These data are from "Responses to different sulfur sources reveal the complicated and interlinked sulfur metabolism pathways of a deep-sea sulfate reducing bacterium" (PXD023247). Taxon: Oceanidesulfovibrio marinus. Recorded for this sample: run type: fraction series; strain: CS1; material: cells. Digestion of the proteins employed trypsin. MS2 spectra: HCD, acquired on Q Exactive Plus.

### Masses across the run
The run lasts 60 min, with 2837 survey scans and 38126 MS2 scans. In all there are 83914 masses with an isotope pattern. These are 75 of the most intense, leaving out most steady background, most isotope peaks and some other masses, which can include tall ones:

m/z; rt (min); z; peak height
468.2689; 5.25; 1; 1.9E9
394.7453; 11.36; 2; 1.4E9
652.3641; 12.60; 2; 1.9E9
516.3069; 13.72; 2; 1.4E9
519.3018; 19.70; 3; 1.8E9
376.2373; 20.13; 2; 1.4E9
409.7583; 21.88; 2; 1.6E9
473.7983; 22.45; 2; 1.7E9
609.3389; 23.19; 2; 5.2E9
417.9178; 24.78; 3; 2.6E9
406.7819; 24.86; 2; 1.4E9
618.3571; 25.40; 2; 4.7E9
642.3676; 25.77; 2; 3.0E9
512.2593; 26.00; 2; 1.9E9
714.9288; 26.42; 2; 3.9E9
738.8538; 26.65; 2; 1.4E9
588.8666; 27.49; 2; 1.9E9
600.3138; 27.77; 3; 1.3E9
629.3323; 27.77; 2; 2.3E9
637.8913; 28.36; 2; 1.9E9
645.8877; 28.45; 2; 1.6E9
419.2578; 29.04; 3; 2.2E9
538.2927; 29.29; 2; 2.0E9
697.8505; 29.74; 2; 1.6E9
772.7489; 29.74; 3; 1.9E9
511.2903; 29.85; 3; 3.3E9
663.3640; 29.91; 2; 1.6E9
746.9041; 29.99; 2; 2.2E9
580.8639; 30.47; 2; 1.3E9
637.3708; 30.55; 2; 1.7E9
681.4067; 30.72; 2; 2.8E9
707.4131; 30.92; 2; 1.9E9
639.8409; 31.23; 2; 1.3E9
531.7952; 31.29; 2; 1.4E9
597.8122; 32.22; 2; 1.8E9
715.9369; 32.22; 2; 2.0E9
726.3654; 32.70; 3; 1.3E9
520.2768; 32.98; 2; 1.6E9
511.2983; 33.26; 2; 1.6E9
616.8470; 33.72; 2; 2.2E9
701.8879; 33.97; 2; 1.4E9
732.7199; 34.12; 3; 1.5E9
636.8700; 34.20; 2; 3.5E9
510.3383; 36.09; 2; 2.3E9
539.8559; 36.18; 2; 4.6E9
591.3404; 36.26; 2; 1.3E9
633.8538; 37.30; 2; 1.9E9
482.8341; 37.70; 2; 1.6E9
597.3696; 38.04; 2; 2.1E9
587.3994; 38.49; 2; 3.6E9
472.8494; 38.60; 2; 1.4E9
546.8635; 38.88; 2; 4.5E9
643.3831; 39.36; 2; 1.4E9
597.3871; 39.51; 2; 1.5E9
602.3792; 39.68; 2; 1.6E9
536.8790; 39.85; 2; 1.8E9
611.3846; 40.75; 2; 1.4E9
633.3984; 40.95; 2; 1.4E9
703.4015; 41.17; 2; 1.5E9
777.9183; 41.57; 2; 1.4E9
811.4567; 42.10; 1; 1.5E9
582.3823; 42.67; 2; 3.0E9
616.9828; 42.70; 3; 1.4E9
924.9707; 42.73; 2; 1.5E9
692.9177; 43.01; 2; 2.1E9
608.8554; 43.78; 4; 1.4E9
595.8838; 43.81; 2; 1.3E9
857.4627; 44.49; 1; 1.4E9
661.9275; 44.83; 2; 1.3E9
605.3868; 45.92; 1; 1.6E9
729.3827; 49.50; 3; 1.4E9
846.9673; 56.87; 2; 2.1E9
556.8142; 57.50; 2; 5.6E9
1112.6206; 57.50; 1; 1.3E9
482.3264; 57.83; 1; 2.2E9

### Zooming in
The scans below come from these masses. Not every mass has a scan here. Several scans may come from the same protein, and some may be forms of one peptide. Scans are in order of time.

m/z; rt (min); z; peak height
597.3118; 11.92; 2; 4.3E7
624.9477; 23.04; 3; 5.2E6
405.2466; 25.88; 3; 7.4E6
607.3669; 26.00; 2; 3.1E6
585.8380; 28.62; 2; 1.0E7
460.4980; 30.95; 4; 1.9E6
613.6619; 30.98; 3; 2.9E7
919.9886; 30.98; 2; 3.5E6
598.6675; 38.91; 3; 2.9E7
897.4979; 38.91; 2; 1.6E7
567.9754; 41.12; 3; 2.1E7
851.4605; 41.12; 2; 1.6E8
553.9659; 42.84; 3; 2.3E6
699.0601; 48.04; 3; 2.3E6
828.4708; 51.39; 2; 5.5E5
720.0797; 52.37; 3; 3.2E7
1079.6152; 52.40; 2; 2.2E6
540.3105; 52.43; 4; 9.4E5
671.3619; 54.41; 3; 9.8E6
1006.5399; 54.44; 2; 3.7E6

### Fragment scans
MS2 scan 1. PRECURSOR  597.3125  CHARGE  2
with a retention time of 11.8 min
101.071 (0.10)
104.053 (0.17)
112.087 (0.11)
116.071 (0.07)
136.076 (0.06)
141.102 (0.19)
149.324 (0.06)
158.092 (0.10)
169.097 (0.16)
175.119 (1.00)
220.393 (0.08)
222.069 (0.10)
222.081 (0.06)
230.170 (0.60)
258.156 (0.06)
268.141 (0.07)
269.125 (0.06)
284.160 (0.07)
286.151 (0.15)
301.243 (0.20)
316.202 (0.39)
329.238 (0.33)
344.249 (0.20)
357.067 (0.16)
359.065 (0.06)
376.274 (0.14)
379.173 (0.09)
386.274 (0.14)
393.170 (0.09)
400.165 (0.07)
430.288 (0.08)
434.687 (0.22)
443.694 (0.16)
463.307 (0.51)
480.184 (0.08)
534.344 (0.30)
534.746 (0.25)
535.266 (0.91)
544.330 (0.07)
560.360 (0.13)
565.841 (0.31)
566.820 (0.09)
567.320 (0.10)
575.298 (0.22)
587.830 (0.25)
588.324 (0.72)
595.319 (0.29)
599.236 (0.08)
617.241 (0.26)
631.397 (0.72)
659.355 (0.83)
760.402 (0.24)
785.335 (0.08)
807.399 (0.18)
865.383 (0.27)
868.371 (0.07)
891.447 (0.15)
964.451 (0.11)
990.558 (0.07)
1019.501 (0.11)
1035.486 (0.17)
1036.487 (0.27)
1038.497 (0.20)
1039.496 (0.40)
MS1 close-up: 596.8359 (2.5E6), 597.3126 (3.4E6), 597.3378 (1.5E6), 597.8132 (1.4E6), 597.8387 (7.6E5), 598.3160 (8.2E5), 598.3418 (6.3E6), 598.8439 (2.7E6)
Proposed peptides:
* (tmt)-VTNDTMQR (confident)
Fragment ions:
- 101.07: Imm-Q
- 104.05: Imm-M
- 112.09: Imm-R-NH3
- 158.09: y1-NH3
- 175.12: y1
- 230.17: cleaved tag
- 268.14: y4²⁺
- 286.15: y2-NH3
- 301.24: a1
- 329.24: b1
- 430.29: b2
- 535.27: y4
- 544.33: b3
- 659.36: b4
- 760.40: b5
- 865.38: y7
- 891.45: b6
- 1019.50: b7

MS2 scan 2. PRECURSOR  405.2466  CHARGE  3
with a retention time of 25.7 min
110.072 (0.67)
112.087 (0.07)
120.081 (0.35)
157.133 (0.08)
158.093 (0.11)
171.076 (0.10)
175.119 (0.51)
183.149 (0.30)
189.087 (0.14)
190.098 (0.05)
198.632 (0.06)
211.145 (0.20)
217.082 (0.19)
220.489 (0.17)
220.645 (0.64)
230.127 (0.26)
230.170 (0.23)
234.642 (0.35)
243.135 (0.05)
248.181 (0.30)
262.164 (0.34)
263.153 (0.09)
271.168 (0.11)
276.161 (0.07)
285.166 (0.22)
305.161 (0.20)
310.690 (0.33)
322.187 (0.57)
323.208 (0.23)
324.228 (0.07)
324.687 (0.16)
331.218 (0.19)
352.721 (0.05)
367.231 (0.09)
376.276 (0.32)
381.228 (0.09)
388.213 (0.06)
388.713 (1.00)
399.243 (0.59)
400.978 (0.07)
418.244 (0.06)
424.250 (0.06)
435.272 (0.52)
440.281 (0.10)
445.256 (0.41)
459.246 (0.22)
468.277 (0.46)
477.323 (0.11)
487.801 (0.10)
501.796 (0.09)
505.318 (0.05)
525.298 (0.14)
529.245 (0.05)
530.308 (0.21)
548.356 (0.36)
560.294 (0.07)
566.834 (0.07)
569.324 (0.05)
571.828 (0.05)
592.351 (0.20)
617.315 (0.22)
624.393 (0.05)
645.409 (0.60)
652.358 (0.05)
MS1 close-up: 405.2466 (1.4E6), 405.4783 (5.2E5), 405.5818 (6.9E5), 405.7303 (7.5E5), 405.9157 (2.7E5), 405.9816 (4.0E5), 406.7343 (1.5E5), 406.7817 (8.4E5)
Proposed peptides:
* (tmt)-THTPIIFR (confident)
Fragment ions:
- 110.07: Imm-H
- 112.09: Imm-R-NH3
- 120.08: Imm-F
- 158.09: y1-NH3
- 175.12: y1
- 183.15: int(PI-CO)
- 211.15: int(PI)
- 230.17: cleaved tag
- 234.64: b2²⁺
- 276.16: b3-H2O²⁺
- 285.17: b3²⁺
- 305.16: y2-NH3
- 322.19: y2
- 323.21: y5²⁺
- 324.23: int(PII)
- 324.69: b4-H2O²⁺
- 331.22: b1
- 381.23: b5-H2O²⁺
- 399.24: p-H2O³⁺
- 418.24: y3-NH3
- 435.27: y3
- 440.28: a2
- 468.28: b2
- 548.36: y4
- 569.32: b3
- 645.41: y5

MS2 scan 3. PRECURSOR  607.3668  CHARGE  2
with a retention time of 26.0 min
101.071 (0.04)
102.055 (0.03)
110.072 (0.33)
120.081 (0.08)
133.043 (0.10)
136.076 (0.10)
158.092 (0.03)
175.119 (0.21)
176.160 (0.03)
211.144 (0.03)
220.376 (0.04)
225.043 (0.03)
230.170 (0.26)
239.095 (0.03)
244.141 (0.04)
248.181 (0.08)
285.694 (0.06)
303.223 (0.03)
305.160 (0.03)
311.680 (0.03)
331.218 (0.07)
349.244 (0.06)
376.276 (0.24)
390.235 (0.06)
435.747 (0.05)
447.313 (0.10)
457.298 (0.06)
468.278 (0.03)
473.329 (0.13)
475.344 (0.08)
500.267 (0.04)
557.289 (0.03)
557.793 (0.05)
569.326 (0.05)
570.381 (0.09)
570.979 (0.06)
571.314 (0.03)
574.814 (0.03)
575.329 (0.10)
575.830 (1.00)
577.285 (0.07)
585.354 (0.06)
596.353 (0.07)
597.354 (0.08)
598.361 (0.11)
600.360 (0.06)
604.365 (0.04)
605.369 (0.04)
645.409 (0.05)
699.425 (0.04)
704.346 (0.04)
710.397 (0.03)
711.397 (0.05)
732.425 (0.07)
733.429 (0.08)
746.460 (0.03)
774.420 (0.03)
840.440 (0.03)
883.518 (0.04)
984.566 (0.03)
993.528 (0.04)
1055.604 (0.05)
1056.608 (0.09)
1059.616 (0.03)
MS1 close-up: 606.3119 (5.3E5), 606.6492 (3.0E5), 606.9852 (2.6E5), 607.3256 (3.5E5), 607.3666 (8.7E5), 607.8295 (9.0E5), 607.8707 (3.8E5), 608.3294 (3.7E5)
The same neutral mass as scan 2, in a different charge state and at about the same time. Recurring here: scan 2's b1, b2, b3, y1 and y5.
Proposed peptides:
* (tmt)-THTPIIFR (confident)
Fragment ions:
- 110.07: Imm-H
- 120.08: Imm-F
- 158.09: y1-NH3
- 175.12: y1
- 230.17: cleaved tag
- 303.22: a1
- 305.16: y2-NH3
- 331.22: b1
- 390.24: b5²⁺
- 468.28: b2
- 569.33: b3
- 598.36: p-H2O²⁺
- 645.41: y5
- 746.46: y6
- 883.52: y7

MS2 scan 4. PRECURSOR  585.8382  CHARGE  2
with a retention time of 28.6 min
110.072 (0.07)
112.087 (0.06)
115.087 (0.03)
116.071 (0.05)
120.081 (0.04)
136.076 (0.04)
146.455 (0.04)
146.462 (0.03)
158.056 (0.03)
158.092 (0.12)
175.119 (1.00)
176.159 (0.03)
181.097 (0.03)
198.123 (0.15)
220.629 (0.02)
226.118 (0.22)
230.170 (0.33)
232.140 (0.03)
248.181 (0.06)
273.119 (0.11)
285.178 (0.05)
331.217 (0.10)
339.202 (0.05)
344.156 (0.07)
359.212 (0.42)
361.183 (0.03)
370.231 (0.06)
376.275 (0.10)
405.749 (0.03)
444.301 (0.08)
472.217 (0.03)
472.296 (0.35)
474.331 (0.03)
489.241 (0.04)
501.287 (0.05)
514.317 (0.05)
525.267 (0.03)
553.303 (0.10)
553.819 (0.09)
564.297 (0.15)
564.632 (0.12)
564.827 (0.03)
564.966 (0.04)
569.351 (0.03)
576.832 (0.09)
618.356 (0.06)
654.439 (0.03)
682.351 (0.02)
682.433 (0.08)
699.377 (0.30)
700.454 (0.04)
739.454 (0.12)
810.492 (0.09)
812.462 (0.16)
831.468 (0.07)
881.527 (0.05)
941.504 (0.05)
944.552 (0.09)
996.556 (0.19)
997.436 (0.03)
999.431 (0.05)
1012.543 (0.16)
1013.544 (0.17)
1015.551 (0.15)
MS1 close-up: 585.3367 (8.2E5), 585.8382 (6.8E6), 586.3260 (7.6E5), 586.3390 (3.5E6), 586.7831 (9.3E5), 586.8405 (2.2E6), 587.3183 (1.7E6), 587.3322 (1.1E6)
Proposed peptides:
* (tmt)-ELPLGAADR (confident)
Fragment ions:
- 112.09: Imm-R-NH3
- 158.09: y1-NH3
- 175.12: y1
- 230.17: cleaved tag
- 273.12: y2-NH3
- 331.22: a1
- 339.20: int(PLGA)
- 344.16: y3-NH3
- 359.21: b1
- 361.18: y3
- 444.30: a2
- 472.22: y5-NH3
- 472.30: b2
- 489.24: y5
- 525.27: int(PLGAAD)
- 569.35: b3
- 576.83: p-H2O²⁺
- 654.44: a4
- 682.35: y7-NH3
- 682.43: b4
- 699.38: y7
- 739.45: b5
- 810.49: b6
- 812.46: y8
- 881.53: b7
- 996.56: b8

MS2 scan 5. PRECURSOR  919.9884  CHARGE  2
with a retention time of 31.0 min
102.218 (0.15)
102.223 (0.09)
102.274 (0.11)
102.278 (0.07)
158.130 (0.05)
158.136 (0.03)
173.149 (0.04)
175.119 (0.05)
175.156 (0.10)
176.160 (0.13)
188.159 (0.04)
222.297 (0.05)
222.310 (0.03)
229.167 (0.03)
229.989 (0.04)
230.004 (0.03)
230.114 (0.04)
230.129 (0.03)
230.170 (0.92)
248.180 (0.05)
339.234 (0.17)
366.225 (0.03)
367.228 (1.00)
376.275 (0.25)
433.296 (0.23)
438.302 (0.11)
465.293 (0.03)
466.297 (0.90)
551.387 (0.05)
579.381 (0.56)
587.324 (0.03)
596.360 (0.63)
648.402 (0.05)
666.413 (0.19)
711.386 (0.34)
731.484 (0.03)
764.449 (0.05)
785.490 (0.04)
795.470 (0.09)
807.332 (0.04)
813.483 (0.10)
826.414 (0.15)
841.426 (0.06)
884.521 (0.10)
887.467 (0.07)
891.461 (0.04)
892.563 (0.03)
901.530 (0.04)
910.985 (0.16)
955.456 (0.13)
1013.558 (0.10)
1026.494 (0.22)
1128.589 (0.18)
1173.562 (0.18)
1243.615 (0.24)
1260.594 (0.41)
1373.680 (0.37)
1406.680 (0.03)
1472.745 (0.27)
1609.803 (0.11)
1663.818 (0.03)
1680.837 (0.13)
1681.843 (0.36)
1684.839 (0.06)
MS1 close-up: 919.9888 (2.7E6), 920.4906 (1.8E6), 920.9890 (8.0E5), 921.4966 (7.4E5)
Proposed peptides:
* (tmt)-HVISFAEDDYGK(tmt) (confident)
Fragment ions:
- 230.17: cleaved tag
- 339.23: a1
- 367.23: b1
- 376.28: y1
- 433.30: y2
- 438.30: a2
- 466.30: b2
- 551.39: a3
- 579.38: b3
- 596.36: y3
- 648.40: b4-H2O
- 666.41: b4
- 711.39: y4
- 785.49: a5
- 795.47: b5-H2O
- 813.48: b5
- 826.41: y5
- 884.52: b6
- 910.99: p-H2O²⁺
- 955.46: y6
- 1013.56: b7
- 1026.49: y7
- 1128.59: b8
- 1173.56: y8
- 1243.62: b9
- 1260.59: y9
- 1373.68: y10
- 1406.68: b10
- 1472.75: y11

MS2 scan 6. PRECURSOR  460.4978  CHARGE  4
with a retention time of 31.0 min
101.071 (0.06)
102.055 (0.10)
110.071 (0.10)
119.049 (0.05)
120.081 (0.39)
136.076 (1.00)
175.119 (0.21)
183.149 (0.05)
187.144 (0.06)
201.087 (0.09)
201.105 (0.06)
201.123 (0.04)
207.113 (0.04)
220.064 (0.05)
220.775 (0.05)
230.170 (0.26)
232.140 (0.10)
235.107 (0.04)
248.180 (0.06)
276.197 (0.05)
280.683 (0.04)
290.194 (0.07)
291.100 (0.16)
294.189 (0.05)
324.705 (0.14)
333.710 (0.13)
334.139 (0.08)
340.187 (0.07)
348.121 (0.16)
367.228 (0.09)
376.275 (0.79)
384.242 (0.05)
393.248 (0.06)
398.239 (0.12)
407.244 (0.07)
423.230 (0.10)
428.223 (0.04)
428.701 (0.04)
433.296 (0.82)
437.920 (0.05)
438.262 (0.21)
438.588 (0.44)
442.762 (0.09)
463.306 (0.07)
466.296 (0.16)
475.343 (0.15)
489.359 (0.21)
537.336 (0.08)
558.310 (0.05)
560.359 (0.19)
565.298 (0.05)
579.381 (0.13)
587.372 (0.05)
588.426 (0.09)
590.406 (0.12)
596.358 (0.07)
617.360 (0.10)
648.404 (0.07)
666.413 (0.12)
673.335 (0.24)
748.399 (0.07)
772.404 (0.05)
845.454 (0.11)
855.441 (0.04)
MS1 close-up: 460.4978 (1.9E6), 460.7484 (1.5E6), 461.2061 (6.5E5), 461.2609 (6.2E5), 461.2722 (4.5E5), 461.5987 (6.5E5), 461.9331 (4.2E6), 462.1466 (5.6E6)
The same neutral mass as scan 5, in a different charge state and at about the same time. The peaks in common include scan 5's b1, b2, b3, b4, y1, y2 and y3.
Proposed peptides:
* (tmt)-HVISFAEDDYGK(tmt) (confident)
Fragment ions:
- 102.06: Imm-E
- 110.07: Imm-H
- 120.08: Imm-F
- 136.08: Imm-Y
- 201.09: int(AE)
- 201.12: int(IS)
- 207.11: int(SF-CO)
- 230.17: cleaved tag
- 235.11: int(SF)
- 290.19: b3²⁺
- 324.71: b4-H2O²⁺
- 333.71: b4²⁺
- 367.23: b1
- 376.28: y1
- 398.24: b5-H2O²⁺
- 407.24: b5²⁺
- 433.30: y2
- 442.76: b6²⁺
- 466.30: b2
- 579.38: b3
- 596.36: y3
- 648.40: b4-H2O
- 666.41: b4

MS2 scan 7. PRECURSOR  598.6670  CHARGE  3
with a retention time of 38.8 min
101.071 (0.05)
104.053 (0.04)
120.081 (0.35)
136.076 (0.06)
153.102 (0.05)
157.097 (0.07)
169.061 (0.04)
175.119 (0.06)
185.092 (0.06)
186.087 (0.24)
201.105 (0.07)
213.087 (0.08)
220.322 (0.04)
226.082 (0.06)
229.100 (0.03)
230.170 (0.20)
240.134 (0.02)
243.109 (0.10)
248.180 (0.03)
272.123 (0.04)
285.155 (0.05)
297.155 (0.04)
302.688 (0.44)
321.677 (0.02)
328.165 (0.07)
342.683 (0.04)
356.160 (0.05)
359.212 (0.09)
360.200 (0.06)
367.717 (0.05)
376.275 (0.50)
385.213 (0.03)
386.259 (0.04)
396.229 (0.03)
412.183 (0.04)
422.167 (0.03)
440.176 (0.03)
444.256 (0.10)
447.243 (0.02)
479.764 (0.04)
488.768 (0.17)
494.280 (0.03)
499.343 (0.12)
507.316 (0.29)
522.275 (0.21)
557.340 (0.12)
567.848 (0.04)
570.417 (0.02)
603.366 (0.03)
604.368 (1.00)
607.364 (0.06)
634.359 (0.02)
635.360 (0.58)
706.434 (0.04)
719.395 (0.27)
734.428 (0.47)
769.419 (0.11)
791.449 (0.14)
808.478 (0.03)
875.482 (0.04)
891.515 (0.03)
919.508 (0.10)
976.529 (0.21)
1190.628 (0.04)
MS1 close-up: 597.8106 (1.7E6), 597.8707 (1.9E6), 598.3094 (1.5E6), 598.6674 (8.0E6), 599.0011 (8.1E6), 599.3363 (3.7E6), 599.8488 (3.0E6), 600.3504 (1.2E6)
Proposed peptides:
* (tmt)-EYLVGQGVDPMK(tmt) (confident)
Fragment ions:
- 101.07: Imm-Q
- 104.05: Imm-M
- 136.08: Imm-Y
- 157.10: int(VG)
- 185.09: int(DP-CO)
- 186.09: int(GQ)
- 201.11: int(PM-CO)
- 213.09: int(DP)
- 229.10: int(PM)
- 230.17: cleaved tag
- 243.11: int(GQG)
- 272.12: int(GVD)
- 285.16: int(VGQ)
- 302.69: y3²⁺
- 359.21: b1
- 360.20: y4²⁺
- 376.28: y1
- 494.28: a2
- 507.32: y2
- 522.28: b2
- 604.37: y3
- 607.36: a3
- 635.36: b3
- 706.43: a4
- 719.40: y4
- 734.43: b4
- 791.45: b5
- 875.48: y6
- 891.52: a6
- 919.51: b6
- 976.53: b7
- 1190.63: b9

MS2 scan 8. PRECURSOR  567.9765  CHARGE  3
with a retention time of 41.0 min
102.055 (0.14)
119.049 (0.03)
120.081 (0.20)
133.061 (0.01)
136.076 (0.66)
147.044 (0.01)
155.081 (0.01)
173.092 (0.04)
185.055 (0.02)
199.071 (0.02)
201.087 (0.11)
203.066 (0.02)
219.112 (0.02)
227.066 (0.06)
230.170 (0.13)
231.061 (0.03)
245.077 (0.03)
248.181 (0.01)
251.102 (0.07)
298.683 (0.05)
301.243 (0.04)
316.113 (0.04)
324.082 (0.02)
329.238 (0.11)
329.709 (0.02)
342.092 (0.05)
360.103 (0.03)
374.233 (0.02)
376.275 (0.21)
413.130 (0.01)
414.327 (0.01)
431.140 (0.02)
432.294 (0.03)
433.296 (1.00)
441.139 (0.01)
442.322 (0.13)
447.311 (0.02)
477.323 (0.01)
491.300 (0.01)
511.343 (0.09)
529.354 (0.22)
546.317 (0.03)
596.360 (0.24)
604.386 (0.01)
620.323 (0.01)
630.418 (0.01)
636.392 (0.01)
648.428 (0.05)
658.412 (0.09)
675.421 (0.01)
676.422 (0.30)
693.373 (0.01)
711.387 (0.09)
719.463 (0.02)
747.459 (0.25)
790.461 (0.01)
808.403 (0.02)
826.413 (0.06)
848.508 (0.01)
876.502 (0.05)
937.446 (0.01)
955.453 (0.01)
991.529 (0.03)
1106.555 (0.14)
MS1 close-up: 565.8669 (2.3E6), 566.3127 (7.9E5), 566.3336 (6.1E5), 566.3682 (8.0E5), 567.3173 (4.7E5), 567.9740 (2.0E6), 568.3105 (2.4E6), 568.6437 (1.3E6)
Relative to scan 6, the neutral mass is about 137.05 Da lighter. Recurring here: that scan's y1, y2 and y3. Moved by the same mass: scan 6's b2 to 329.24 (b1 here), b3 to 442.32 (b2 here), b4 to 529.35 (b3 here).
Proposed peptides:
* (tmt)-VISFAEDDYGK(tmt) (confident)
Fragment ions:
- 102.06: Imm-E
- 120.08: Imm-F
- 136.08: Imm-Y
- 173.09: int(AE-CO)
- 201.09: int(AE)
- 203.07: int(DD-CO)
- 219.11: int(FA)
- 227.07: int(ED-H2O)
- 230.17: cleaved tag
- 231.06: int(DD)
- 245.08: int(ED)
- 298.68: y3²⁺
- 301.24: a1
- 316.11: int(AED)
- 329.24: b1
- 342.09: int(EDD-H2O)
- 360.10: int(EDD)
- 376.28: y1
- 414.33: a2
- 431.14: int(AEDD)
- 433.30: y2
- 442.32: b2
- 511.34: b3-H2O
- 529.35: b3
- 596.36: y3
- 648.43: a4
- 658.41: b4-H2O
- 676.42: b4
- 693.37: y4-H2O
- 711.39: y4
- 719.46: a5
- 747.46: b5
- 808.40: y5-H2O
- 826.41: y5
- 848.51: a6
- 876.50: b6
- 937.45: y6-H2O
- 955.45: y6
- 991.53: b7
- 1106.56: b8

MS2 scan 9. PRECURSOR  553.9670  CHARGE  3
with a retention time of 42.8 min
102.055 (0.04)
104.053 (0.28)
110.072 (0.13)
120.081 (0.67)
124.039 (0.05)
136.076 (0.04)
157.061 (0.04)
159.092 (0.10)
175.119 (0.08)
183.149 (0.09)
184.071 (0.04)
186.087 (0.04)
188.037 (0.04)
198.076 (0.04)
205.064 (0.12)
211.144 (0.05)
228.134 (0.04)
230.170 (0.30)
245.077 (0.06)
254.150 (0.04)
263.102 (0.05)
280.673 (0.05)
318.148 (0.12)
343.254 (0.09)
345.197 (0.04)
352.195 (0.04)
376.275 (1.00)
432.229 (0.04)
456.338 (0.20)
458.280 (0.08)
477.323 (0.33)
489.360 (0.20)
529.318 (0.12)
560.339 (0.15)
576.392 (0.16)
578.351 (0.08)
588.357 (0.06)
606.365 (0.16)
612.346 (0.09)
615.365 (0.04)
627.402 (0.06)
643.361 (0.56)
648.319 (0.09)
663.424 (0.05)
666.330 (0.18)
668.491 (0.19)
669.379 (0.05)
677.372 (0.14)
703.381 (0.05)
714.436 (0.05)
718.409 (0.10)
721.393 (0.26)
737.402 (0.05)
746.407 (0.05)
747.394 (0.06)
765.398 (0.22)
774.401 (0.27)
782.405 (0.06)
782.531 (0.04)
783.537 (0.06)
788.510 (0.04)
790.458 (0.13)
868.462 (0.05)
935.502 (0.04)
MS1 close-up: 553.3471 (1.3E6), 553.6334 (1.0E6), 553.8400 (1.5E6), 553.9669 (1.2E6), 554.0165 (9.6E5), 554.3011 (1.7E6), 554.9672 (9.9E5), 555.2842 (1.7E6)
Proposed peptides: none found

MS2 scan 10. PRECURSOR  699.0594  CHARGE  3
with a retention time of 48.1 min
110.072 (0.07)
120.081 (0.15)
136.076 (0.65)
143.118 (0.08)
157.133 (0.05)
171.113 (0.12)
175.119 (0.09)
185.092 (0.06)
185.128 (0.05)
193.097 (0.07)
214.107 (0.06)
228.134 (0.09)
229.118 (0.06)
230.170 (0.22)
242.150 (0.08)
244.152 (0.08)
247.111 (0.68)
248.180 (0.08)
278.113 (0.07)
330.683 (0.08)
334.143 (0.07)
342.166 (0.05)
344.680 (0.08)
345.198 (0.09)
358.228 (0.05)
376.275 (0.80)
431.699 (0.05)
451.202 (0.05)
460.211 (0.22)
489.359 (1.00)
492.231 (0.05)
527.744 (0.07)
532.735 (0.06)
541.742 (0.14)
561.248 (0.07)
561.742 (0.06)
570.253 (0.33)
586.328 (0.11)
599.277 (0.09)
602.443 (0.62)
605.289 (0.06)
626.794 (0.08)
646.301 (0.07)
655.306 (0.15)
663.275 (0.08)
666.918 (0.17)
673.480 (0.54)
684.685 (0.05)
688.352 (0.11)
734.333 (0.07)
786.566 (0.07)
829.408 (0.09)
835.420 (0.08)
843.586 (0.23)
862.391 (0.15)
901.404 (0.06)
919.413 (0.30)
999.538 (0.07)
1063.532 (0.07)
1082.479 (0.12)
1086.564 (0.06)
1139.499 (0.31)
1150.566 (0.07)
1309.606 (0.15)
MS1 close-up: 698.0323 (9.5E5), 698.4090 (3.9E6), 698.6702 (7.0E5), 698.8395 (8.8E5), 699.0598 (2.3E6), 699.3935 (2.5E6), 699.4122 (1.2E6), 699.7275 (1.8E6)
Proposed peptides:
* (tmt)-QSC(cam)EQGYGLGLAIIK(tmt) (confident)
Fragment ions:
- 136.08: Imm-Y
- 143.12: int(GL-CO)
- 157.13: int(LA-CO)
- 171.11: int(GL)
- 185.13: int(LA)
- 228.13: int(GLG)
- 230.17: cleaved tag
- 242.15: int(GLA)
- 278.11: int(GYG)
- 358.23: b1
- 376.28: y1
- 489.36: y2
- 602.44: y3
- 605.29: b3
- 673.48: y4
- 734.33: b4
- 786.57: y5
- 843.59: y6
- 862.39: b5
- 901.40: b6-H2O
- 919.41: b6
- 1082.48: b7
- 1139.50: b8
- 1309.61: b10

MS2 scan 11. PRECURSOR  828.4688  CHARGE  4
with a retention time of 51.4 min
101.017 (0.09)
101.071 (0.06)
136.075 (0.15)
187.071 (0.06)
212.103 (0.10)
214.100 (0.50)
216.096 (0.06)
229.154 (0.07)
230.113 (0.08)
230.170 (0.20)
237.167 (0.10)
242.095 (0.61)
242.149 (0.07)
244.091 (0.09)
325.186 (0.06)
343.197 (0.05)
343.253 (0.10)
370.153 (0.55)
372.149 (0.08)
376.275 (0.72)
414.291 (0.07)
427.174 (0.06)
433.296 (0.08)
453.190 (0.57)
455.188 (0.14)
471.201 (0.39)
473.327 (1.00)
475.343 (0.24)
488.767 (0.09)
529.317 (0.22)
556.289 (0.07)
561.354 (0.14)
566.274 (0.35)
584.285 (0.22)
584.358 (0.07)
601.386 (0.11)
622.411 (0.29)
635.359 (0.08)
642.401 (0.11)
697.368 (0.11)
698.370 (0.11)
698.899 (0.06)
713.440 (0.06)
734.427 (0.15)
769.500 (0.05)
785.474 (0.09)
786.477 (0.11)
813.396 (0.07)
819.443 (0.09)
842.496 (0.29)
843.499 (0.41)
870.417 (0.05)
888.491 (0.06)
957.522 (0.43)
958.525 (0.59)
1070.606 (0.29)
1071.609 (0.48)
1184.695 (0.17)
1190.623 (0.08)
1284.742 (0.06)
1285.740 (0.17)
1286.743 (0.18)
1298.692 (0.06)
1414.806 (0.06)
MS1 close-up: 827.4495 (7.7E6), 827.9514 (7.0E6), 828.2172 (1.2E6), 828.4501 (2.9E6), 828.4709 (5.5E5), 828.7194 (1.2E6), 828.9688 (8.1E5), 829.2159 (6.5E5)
Proposed peptides:
* (tmt)-EYLVGQGVDPMK(tmt)LTTVGYGELQPK(tmt) isolated at M+1 (fairly confident)
Fragment ions:
- 101.07: Imm-Q
- 136.08: Imm-Y
- 230.17: cleaved tag
- 237.17: y2²⁺
- 376.28: y1
- 473.33: y2
- 584.36: y3-NH3
- 601.39: y3
- 635.36: b3
- 734.43: b4
- 888.49: b12²⁺
- 958.53: b7-H2O
- 1190.62: b9
- 1298.69: b20²⁺

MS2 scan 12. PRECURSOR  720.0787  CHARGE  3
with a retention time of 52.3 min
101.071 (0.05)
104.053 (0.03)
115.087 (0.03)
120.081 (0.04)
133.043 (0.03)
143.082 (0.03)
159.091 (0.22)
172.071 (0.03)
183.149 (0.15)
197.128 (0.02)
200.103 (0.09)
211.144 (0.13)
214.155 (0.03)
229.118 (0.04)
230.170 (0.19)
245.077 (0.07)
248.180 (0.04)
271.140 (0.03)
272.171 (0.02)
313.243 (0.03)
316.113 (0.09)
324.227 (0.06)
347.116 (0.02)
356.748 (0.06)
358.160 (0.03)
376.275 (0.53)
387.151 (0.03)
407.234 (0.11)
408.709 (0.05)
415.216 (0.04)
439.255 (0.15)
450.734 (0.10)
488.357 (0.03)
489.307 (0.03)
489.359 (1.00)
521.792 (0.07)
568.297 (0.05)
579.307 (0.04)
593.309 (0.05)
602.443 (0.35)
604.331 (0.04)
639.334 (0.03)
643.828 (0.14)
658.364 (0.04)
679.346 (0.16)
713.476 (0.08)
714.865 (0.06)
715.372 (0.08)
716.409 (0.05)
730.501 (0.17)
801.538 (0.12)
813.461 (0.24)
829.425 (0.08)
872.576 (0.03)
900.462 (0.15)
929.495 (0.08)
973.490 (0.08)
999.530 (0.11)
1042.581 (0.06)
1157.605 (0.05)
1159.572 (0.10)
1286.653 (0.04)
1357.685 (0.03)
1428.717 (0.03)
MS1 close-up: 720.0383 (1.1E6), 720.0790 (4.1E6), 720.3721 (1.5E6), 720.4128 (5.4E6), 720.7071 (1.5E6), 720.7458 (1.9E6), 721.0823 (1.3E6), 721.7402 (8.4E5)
Proposed peptides:
* DDMK(tmt)PILDEAAQIIK(tmt) (confident)
Fragment ions:
- 101.07: Imm-Q
- 104.05: Imm-M
- 115.09: int(AA-CO)
- 143.08: int(AA)
- 183.15: int(PI-CO)
- 200.10: int(AQ)
- 211.14: int(PI)
- 229.12: int(LD)
- 230.17: cleaved tag
- 245.08: int(DE)
- 271.14: int(AAQ)
- 316.11: int(DEA)
- 324.23: int(PIL)
- 358.16: int(LDE)
- 376.28: y1
- 387.15: int(DEAA)
- 408.71: b5²⁺
- 439.26: int(PILD)
- 489.31: int(MK(tmt))
- 489.36: y2
- 521.79: b7²⁺
- 568.30: int(PILDE)
- 579.31: b8²⁺
- 602.44: y3
- 604.33: int(DMK(tmt))
- 639.33: int(PILDEA)
- 643.83: b9²⁺
- 679.35: b10²⁺
- 713.48: y4-NH3
- 714.87: b11²⁺
- 715.37: b11²⁺ 13C
- 730.50: y4
- 801.54: y5
- 872.58: y6
- 929.50: b6
- 1042.58: b7
- 1157.61: b8
- 1286.65: b9
- 1357.69: b10
- 1428.72: b11

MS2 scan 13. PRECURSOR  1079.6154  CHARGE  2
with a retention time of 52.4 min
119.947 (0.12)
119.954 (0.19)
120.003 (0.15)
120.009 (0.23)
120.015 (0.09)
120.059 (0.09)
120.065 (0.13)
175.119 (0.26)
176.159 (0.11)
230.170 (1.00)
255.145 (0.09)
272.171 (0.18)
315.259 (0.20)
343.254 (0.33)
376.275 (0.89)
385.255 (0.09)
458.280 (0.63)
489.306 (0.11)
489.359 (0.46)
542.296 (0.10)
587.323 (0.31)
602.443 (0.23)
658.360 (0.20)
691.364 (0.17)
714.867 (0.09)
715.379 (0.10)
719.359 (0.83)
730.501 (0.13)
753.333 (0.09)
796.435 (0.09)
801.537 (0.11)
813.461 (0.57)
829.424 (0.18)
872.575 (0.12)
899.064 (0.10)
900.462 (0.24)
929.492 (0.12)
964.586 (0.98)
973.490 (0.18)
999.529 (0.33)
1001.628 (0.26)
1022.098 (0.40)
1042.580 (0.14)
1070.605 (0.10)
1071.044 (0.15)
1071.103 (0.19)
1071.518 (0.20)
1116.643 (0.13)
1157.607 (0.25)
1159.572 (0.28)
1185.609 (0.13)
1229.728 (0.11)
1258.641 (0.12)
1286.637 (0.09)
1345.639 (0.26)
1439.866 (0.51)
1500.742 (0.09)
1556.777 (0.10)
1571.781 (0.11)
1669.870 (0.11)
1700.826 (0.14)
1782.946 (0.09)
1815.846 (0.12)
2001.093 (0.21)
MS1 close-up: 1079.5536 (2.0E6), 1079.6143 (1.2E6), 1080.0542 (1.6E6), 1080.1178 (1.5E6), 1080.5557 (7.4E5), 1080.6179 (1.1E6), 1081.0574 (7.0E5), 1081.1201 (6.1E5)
Same neutral mass as scan 12, at another charge and at about the same time. Shared peaks include scan 12's b9, b11²⁺, y1, y2, y3, y4, y5 and y6.
Proposed peptides:
* DDMK(tmt)PILDEAAQIIK(tmt) (confident)
Fragment ions:
- 230.17: cleaved tag
- 376.28: y1
- 489.31: int(MK(tmt))
- 489.36: y2
- 602.44: y3
- 691.36: a4
- 714.87: b11²⁺
- 719.36: b4
- 730.50: y4
- 801.54: y5
- 872.58: y6
- 899.06: y12²⁺
- 929.49: b6
- 964.59: y13²⁺
- 1022.10: y14²⁺
- 1042.58: b7
- 1070.61: p-H2O²⁺
- 1071.10: p-NH3²⁺
- 1116.64: y8
- 1157.61: b8
- 1229.73: y9
- 1286.64: b9
- 1439.87: y11
- 1556.78: b12
- 1669.87: b13
- 1782.95: b14

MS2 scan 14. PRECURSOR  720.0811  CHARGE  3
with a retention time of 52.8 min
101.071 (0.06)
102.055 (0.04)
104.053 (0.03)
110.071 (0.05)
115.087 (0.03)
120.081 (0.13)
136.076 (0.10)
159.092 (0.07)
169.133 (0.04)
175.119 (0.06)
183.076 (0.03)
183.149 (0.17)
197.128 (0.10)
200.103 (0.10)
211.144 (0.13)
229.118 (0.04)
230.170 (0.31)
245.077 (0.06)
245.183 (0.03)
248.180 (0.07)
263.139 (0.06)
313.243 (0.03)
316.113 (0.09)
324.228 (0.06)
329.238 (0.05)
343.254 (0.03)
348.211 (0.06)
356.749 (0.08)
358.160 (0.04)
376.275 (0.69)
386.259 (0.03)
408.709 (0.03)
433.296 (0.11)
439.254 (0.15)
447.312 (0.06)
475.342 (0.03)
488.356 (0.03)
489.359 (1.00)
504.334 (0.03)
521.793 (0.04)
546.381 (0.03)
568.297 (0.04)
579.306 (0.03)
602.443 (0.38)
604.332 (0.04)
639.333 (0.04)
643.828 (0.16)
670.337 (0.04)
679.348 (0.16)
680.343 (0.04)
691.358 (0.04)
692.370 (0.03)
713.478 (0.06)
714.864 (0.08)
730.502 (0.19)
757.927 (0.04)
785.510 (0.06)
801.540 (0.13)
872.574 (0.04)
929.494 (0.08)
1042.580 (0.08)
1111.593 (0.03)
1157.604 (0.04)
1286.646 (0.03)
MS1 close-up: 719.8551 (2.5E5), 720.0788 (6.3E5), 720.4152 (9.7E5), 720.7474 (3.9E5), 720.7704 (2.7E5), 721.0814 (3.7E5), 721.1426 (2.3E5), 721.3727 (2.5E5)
The same neutral mass as scan 13, in a different charge state and at about the same time. Recurring here: scan 13's b9, b11²⁺, y1, y2, y3, y4, y5 and y6.
Proposed peptides:
* DDMK(tmt)PILDEAAQIIK(tmt) (confident)
Fragment ions:
- 101.07: Imm-Q
- 102.06: Imm-E
- 104.05: Imm-M
- 183.15: int(PI-CO)
- 200.10: int(AQ)
- 211.14: int(PI)
- 229.12: int(LD)
- 230.17: cleaved tag
- 245.08: int(DE)
- 245.18: y2²⁺
- 316.11: int(DEA)
- 324.23: int(PIL)
- 358.16: int(LDE)
- 376.28: y1
- 408.71: b5²⁺
- 439.25: int(PILD)
- 489.36: y2
- 521.79: b7²⁺
- 568.30: int(PILDE)
- 579.31: b8²⁺
- 602.44: y3
- 604.33: int(DMK(tmt))
- 639.33: int(PILDEA)
- 643.83: b9²⁺
- 670.34: b10-H2O²⁺
- 679.35: b10²⁺
- 713.48: y4-NH3
- 714.86: b11²⁺
- 730.50: y4
- 801.54: y5
- 872.57: y6
- 929.49: b6
- 1042.58: b7
- 1157.60: b8
- 1286.65: b9

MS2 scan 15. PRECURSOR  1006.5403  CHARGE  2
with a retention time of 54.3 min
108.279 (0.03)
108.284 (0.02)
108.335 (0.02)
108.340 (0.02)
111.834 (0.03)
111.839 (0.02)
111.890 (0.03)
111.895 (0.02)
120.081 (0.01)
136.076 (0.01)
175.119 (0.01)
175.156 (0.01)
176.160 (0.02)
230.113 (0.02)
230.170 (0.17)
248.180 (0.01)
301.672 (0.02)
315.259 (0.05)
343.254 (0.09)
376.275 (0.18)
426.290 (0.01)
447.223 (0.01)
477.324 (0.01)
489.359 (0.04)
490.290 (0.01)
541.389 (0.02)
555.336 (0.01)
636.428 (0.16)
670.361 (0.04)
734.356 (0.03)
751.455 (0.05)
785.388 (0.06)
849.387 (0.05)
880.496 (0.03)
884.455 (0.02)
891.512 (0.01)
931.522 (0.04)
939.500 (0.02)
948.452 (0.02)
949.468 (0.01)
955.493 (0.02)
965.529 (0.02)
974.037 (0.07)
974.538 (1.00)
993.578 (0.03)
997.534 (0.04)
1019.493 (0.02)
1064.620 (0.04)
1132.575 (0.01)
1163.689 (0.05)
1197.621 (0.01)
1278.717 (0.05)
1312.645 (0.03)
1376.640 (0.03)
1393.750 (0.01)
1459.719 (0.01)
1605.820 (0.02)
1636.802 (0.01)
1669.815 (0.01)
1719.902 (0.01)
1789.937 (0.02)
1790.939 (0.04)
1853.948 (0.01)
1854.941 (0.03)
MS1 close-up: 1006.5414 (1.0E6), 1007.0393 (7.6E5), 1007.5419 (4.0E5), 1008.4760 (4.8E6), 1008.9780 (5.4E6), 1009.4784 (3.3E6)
Proposed peptides:
* (tmt)-LM(ox)EDDVALEDFLK(tmt) (confident)
Fragment ions:
- 120.08: Imm-F
- 230.17: cleaved tag
- 315.26: a1
- 343.25: b1
- 376.28: y1
- 426.29: b2-CH4SO
- 489.36: y2
- 490.29: b2
- 555.34: b3-CH4SO
- 636.43: y3
- 670.36: b4-CH4SO
- 734.36: b4
- 751.46: y4
- 785.39: b5-CH4SO
- 849.39: b5
- 880.50: y5
- 884.46: b6-CH4SO
- 948.45: b6
- 955.49: b7-CH4SO
- 974.54: p-CH4SO²⁺
- 993.58: y6
- 997.53: p-H2O²⁺
- 1019.49: b7
- 1064.62: y7
- 1132.58: b8
- 1163.69: y8
- 1197.62: b9-CH4SO
- 1278.72: y9
- 1312.65: b10-CH4SO
- 1376.64: b10
- 1393.75: y10
- 1459.72: b11-CH4SO
- 1605.82: y12-CH4SO
- 1636.80: b12
- 1669.82: y12

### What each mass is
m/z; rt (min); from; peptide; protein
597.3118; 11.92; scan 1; (tmt)-VTNDTMQR; lpoB
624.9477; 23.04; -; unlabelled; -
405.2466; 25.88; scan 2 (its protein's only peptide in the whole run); (tmt)-THTPIIFR; Metal-dependent hydrolase (A0ABX6NB52) (rests on one peptide)
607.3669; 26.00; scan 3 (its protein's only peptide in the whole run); (tmt)-THTPIIFR; Metal-dependent hydrolase (A0ABX6NB52) (rests on one peptide)
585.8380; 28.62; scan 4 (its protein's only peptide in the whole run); (tmt)-ELPLGAADR; Class II fructose-bisphosphate aldolase (A0A6P1ZFB1) (rests on one peptide)
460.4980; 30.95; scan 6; (tmt)-HVISFAEDDYGK(tmt); OmpA-like domain-containing protein (A0A6P1ZG84)
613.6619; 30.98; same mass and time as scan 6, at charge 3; (tmt)-HVISFAEDDYGK(tmt); OmpA-like domain-containing protein (A0A6P1ZG84)
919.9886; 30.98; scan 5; (tmt)-HVISFAEDDYGK(tmt); OmpA-like domain-containing protein (A0A6P1ZG84)
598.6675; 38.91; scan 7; (tmt)-EYLVGQGVDPMK(tmt); OmpA-like domain-containing protein (A0A6P1ZG84)
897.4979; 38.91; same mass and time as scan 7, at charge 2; (tmt)-EYLVGQGVDPMK(tmt); OmpA-like domain-containing protein (A0A6P1ZG84)
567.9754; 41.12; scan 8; (tmt)-VISFAEDDYGK(tmt); OmpA-like domain-containing protein (A0A6P1ZG84)
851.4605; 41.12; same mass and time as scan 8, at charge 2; (tmt)-VISFAEDDYGK(tmt); OmpA-like domain-containing protein (A0A6P1ZG84)
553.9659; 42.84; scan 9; unlabelled; -
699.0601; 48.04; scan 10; (tmt)-QSC(cam)EQGYGLGLAIIK(tmt); histidine kinase (A0ABX6NGT2)
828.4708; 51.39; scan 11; (tmt)-EYLVGQGVDPMK(tmt)LTTVGYGELQPK(tmt) isolated at M+1; OmpA-like domain-containing protein (A0A6P1ZG84)
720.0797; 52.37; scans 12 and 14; DDMK(tmt)PILDEAAQIIK(tmt); OmpA-like domain-containing protein (A0A6P1ZG84)
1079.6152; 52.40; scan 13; DDMK(tmt)PILDEAAQIIK(tmt); OmpA-like domain-containing protein (A0A6P1ZG84)
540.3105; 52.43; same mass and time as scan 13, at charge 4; DDMK(tmt)PILDEAAQIIK(tmt); OmpA-like domain-containing protein (A0A6P1ZG84)
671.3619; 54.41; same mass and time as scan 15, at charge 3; (tmt)-LM(ox)EDDVALEDFLK(tmt); OmpA-like domain-containing protein (A0A6P1ZG84)
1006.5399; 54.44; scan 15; (tmt)-LM(ox)EDDVALEDFLK(tmt); OmpA-like domain-containing protein (A0A6P1ZG84)

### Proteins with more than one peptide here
- Scans 5, 6, 7, 8, 11, 12, 13, 14 and 15: 6 peptides of OmpA-like domain-containing protein (DQK91_12675, A0A6P1ZG84). These scans cover residues 172-183, 205-217, 248-262 and 296-319 of its 340 residues.